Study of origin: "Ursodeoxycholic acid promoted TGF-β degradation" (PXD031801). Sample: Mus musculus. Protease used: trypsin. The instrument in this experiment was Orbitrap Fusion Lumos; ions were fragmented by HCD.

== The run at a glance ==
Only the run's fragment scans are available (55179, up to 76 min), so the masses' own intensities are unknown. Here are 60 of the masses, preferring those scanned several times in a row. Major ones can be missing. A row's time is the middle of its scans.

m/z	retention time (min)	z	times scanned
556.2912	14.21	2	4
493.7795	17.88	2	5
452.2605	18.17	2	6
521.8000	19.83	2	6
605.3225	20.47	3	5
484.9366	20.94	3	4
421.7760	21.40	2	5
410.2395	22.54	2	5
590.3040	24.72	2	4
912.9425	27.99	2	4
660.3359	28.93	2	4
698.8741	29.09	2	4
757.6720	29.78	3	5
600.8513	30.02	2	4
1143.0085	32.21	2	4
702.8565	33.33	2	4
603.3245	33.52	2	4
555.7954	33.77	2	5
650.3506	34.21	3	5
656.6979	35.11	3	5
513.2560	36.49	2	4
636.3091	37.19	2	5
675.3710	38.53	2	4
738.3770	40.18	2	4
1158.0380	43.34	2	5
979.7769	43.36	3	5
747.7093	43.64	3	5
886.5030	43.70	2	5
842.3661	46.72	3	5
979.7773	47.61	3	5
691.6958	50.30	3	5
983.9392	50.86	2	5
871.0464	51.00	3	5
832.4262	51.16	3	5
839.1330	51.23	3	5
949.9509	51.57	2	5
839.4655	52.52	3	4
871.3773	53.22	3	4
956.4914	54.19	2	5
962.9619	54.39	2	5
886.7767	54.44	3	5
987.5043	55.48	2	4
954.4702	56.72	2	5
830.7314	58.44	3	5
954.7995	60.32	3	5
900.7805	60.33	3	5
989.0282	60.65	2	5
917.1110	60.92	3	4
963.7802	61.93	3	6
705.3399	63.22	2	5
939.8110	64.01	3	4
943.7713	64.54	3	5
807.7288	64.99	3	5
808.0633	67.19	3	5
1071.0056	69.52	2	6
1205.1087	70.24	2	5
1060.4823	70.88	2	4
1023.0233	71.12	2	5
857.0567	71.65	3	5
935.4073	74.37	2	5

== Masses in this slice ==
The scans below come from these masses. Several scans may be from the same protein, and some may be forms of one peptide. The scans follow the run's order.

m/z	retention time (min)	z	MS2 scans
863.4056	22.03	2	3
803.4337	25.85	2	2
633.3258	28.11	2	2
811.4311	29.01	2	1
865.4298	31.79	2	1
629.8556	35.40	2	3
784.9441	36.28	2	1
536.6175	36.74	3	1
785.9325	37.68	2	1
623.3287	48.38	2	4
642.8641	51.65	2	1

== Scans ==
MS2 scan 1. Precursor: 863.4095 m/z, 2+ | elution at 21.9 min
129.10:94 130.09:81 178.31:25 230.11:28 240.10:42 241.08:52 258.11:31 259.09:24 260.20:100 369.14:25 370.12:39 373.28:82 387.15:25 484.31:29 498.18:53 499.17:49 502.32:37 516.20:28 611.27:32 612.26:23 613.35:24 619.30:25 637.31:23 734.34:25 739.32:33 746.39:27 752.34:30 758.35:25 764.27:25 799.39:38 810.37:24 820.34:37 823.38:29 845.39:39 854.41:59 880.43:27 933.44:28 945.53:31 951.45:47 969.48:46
Leading candidate: QEEELQAKDEELLK plus an aluminium ion in place of three protons (+23.958 Da), site not determined, 90%
Source protein: Myosin-10 (Myh10, Q61879)
Fragment ions:
129.10 y1-H2O
130.09 y1-NH3
230.11 a2
240.10 b2-H2O
241.08 b2-NH3
258.11 b2
259.09 EE internal
260.20 y2
369.14 b3-H2O
370.12 b3-NH3
373.28 y3
387.15 b3
484.31 y4-H2O
502.32 y4
613.35 y5-H2O
746.39 y6
764.27 b6-NH3
854.41 parent-H2O++
945.53 y8

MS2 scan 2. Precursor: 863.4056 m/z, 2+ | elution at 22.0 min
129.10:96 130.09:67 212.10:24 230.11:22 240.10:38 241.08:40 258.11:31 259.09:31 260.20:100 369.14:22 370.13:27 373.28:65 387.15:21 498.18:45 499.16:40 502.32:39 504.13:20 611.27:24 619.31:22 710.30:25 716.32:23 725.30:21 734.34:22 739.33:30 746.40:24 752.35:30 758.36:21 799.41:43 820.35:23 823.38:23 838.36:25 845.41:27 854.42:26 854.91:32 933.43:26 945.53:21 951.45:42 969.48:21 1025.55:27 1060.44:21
Leading candidate: QEEELQAKDEELLK plus an aluminium ion in place of three protons (+23.958 Da), site not determined, 40%
Source protein: Myosin-10 (Myh10, Q61879), if the peptide is right
Fragment ions:
129.10 y1-H2O
130.09 y1-NH3
230.11 a2
240.10 b2-H2O
241.08 b2-NH3
258.11 b2
259.09 EE internal
260.20 y2
369.14 b3-H2O
370.13 b3-NH3
373.28 y3
387.15 b3
498.18 b4-H2O
499.16 b4-NH3
502.32 y4
611.27 b5-H2O
725.30 b12-NH3++
739.33 b6-H2O
969.48 y8

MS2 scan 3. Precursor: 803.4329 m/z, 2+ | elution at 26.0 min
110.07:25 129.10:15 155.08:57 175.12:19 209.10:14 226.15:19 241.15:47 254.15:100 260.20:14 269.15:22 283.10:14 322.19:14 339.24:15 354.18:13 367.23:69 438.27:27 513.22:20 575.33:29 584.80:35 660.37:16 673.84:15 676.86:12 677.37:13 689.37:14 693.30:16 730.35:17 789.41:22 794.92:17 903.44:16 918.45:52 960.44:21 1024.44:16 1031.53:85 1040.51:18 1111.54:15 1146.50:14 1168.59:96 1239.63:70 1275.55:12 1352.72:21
Leading candidate: (+26.02)-AGVLAHLEEERDLK, 90%
Source protein: Myosin-10 (Myh10, Q61879) (or a close relative)
Fragment ions:
110.07 immonium H
129.10 y1-H2O
155.08 b2
209.10 AH internal
226.15 a3
254.15 b3
260.20 y2
322.19 LAH internal
339.24 a4
367.23 b4
438.27 b5
575.33 b6
584.80 y9++
660.37 y5
673.84 b12++
676.86 y11++
677.37 y11++ iso1
789.41 y6
794.92 parent-NH3++
918.45 y7
1031.53 y8
1168.59 y9
1239.63 y10
1352.72 y11

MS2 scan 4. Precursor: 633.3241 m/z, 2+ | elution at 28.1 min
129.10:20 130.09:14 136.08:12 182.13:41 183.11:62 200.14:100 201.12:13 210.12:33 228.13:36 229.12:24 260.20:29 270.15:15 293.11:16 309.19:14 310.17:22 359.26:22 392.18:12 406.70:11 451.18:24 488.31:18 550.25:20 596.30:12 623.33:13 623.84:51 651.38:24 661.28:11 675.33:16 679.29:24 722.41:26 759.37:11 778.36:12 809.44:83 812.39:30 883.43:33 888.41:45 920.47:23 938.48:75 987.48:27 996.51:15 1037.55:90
Leading candidate: unknown

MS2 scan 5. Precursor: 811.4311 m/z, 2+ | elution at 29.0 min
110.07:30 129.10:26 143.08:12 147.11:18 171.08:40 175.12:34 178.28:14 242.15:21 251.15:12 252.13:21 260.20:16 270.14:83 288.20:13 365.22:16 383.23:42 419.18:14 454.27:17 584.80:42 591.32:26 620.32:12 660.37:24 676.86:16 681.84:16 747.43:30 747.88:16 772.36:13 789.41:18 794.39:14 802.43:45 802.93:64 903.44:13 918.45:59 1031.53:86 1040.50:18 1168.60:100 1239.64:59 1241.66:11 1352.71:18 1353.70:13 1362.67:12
Against scan 3, the neutral mass is about 16.00 Da heavier. Shared peaks include that scan's y6, y7, y8, y9, y9++, y10, y11 and y11++. Moved by the same mass: scan 3's b2 to 171.08, b3 to 270.14, b4 to 383.23, b5 to 454.27, b6 to 591.32.
Leading candidate: (+42.01)-AGVLAHLEEERDLK, 85%
Source protein: Myosin-10 (Myh10, Q61879) (or a close relative)
Fragment ions:
110.07 immonium H
129.10 y1-H2O
143.08 a2
147.11 y1
171.08 b2
242.15 a3
251.15 HL internal
252.13 b3-H2O
260.20 y2
270.14 b3
365.22 b4-H2O
383.23 b4
454.27 b5
584.80 y9++
591.32 b6
620.32 y10++
660.37 y5
676.86 y11++
681.84 b12++
789.41 y6
802.43 parent-H2O++
802.93 parent-NH3++
918.45 y7
1031.53 y8
1168.60 y9
1239.64 y10
1352.71 y11
1362.67 b12

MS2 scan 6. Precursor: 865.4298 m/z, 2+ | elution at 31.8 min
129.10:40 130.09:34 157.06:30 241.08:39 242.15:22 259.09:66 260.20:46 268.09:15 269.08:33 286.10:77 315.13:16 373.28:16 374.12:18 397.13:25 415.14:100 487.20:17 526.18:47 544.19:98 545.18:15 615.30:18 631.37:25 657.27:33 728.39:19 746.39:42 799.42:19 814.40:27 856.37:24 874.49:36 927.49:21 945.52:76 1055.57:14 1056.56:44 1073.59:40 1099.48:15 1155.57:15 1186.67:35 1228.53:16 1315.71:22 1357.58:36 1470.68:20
Compared with scan 1, the neutral mass is about 4.04 Da heavier. The peaks in common include scan 1's y2, y3, y6 and y8.
Leading candidate: (+27.99)-QEEELQAKDEELLK, 90%
Source protein: Myosin-10 (Myh10, Q61879)
Fragment ions:
129.10 y1-H2O
130.09 y1-NH3
157.06 b1
241.08 EE-H2O internal
242.15 LQ internal
259.09 EE internal
260.20 y2
268.09 b2-H2O
269.08 b2-NH3
286.10 b2
373.28 y3
374.12 DEE internal
397.13 b3-H2O
415.14 b3
487.20 DEEL internal
526.18 b4-H2O
544.19 b4
631.37 y5
657.27 b5
728.39 y6-H2O
746.39 y6
856.37 b7
874.49 y7
945.52 y8
1055.57 y9-H2O
1056.56 y9-NH3
1073.59 y9
1099.48 b9
1186.67 y10
1228.53 b10
1315.71 y11
1357.58 b11
1470.68 b12

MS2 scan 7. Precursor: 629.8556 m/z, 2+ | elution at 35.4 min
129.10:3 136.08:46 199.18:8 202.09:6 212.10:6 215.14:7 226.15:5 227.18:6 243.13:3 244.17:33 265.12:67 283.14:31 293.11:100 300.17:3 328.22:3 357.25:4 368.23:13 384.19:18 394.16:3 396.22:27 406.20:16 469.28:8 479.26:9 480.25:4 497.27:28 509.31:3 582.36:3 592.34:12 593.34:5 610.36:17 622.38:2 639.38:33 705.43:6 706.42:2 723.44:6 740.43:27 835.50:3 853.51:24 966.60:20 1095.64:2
Leading candidate: YEILTPNAIPK, 99%
Source protein: Myosin-10 (Myh10, Q61879) (or a close relative)
Fragment ions:
129.10 y1-H2O
136.08 immonium Y
199.18 IL-CO internal
212.10 PN internal
215.14 LT internal
226.15 y2-H2O
227.18 IL internal
243.13 EI internal
244.17 y2
265.12 a2
283.14 PNA internal
293.11 b2
328.22 ILT internal
357.25 y3
384.19 TPNA internal
396.22 PNAI internal
406.20 b3
639.38 y6
740.43 y7
835.50 y8-H2O
853.51 y8
966.60 y9
1095.64 y10

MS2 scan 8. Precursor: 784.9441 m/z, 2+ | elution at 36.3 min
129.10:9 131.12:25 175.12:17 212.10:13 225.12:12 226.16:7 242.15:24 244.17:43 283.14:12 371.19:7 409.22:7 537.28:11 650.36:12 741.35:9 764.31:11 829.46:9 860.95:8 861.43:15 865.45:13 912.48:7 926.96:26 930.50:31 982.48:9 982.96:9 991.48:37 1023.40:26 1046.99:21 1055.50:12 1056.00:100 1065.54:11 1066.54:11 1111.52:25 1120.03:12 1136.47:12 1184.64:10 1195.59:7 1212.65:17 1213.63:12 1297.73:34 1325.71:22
Leading candidate: (+26.02)-QRYEILTPNAIPK, 25%
Source protein: Myosin-10 (Myh10, Q61879) (or a close relative), if the peptide is right
Fragment ions:
129.10 y1-H2O
226.16 y2-H2O
244.17 y2
829.46 b6
912.48 b7-H2O
930.50 b7
1184.64 a10
1195.59 b10-NH3
1212.65 b10
1297.73 a11
1325.71 b11

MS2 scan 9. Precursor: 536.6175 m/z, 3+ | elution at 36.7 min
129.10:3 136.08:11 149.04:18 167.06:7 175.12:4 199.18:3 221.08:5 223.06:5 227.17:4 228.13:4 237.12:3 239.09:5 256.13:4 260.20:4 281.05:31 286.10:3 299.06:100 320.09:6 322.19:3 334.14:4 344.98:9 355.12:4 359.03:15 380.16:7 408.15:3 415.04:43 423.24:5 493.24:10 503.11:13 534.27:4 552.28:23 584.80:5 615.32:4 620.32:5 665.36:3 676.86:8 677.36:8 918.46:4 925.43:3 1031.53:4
Leading candidate: (+27.99)-AGVLAHLEEERDLK, 35%
Source protein: Myosin-10 (Myh10, Q61879) (or a close relative), if the peptide is right
Fragment ions:
129.10 y1-H2O
228.13 a3
256.13 b3
260.20 y2
584.80 y9++
620.32 y10++
676.86 y11++
677.36 y11++ iso1
918.46 y7
1031.53 y8

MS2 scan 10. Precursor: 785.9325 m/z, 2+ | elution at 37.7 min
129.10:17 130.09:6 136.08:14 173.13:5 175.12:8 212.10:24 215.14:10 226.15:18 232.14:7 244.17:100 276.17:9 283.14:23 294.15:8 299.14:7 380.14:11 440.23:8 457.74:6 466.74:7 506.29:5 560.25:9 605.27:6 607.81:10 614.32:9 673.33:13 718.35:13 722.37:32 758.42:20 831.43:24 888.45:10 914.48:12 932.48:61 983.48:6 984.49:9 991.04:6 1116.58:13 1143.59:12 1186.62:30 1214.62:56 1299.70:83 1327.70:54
Relative to scan 7, this peptide measures about 312.15 Da heavier. Recurring here: that scan's y2. Shifted by that mass: scan 7's b2 to 605.27 (b4 here), b3 to 718.35 (b5 here).
Leading candidate: (+27.99)-QRYEILTPNAIPK, 75%
Source protein: Myosin-10 (Myh10, Q61879) (or a close relative), if the peptide is right
Fragment ions:
129.10 y1-H2O
130.09 y1-NH3
136.08 immonium Y
212.10 PN internal
215.14 LT internal
226.15 y2-H2O
244.17 y2
283.14 PNA internal
457.74 b7-H2O++
466.74 b7++
605.27 b4
607.81 b10++
718.35 b5
831.43 b6
914.48 b7-H2O
932.48 b7
1143.59 b9
1186.62 a10
1214.62 b10
1299.70 a11
1327.70 b11

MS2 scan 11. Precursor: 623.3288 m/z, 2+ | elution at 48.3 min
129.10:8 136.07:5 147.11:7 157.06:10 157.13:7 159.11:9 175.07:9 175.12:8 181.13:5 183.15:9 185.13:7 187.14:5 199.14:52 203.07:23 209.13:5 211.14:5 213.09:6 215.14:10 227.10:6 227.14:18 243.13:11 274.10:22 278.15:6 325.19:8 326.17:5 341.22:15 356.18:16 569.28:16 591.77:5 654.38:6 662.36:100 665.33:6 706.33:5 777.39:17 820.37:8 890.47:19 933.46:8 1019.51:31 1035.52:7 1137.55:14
Leading candidate: (+42.01)-ALELDPNLYR, 85%
Source protein: Myosin-10 (Myh10, Q61879) (or a close relative)
Fragment ions:
136.07 immonium Y
175.12 y1
199.14 a2
209.13 b2-H2O
213.09 DP internal
215.14 LE-CO internal
227.14 b2
243.13 LE internal
325.19 PNL internal
326.17 LDP internal
356.18 b3
662.36 y5
777.39 y6
890.47 y7
1019.51 y8

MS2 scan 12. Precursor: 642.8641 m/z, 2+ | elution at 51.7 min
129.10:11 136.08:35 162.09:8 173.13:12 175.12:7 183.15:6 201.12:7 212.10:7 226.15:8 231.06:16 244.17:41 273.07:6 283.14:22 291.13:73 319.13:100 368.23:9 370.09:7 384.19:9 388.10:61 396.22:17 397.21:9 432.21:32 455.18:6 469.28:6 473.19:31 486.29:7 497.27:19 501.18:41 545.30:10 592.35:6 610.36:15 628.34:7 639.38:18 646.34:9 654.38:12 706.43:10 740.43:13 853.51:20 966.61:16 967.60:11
Relative to scan 7, this peptide measures about 26.02 Da heavier. The peaks in common include that scan's y2, y6, y7 and y8. Moved by the same mass: scan 7's b2 to 319.13, b3 to 432.21.
Leading candidate: (+26.02)-YEILTPNAIPK, 80%
Source protein: Myosin-10 (Myh10, Q61879) (or a close relative), if the peptide is right
Fragment ions:
129.10 y1-H2O
136.08 immonium Y
162.09 a1
212.10 PN internal
226.15 y2-H2O
244.17 y2
283.14 PNA internal
291.13 a2
319.13 b2
384.19 TPNA internal
396.22 PNAI internal
432.21 b3
545.30 b4
628.34 b5-H2O
639.38 y6
646.34 b5
740.43 y7
853.51 y8

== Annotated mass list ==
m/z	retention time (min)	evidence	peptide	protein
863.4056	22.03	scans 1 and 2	QEEELQAKDEELLK, carrying an aluminium ion in place of three protons (+23.958 Da) at an undetermined site	Myh10
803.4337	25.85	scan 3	(+26.02)-AGVLAHLEEERDLK	Myh10 (or a close relative)
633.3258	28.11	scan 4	not assigned	-
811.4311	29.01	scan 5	(+42.01)-AGVLAHLEEERDLK	Myh10 (or a close relative)
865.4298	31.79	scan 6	(+27.99)-QEEELQAKDEELLK	Myh10
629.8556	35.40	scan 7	YEILTPNAIPK	Myh10 (or a close relative)
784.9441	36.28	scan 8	(+26.02)-QRYEILTPNAIPK (only a guess)	Myh10 (or a close relative), if the peptide is right
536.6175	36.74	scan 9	(+27.99)-AGVLAHLEEERDLK (only a guess)	Myh10 (or a close relative), if the peptide is right
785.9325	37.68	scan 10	(+27.99)-QRYEILTPNAIPK (uncertain)	Myh10 (or a close relative), if the peptide is right
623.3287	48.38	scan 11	(+42.01)-ALELDPNLYR	Myh10 (or a close relative)
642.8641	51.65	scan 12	(+26.02)-YEILTPNAIPK (uncertain)	Myh10 (or a close relative), if the peptide is right

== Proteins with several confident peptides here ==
- Scans 1, 3, 5, 6, 7 and 11: 4 peptides of Myosin-10 (Myh10, Q61879). These scans cover residues 728-738, 753-762, 772-785 and 850-863 of its 1976 residues. 3 of the peptides could also come from a close relative. Scans 2, 8, 9, 10 and 12 may belong here too.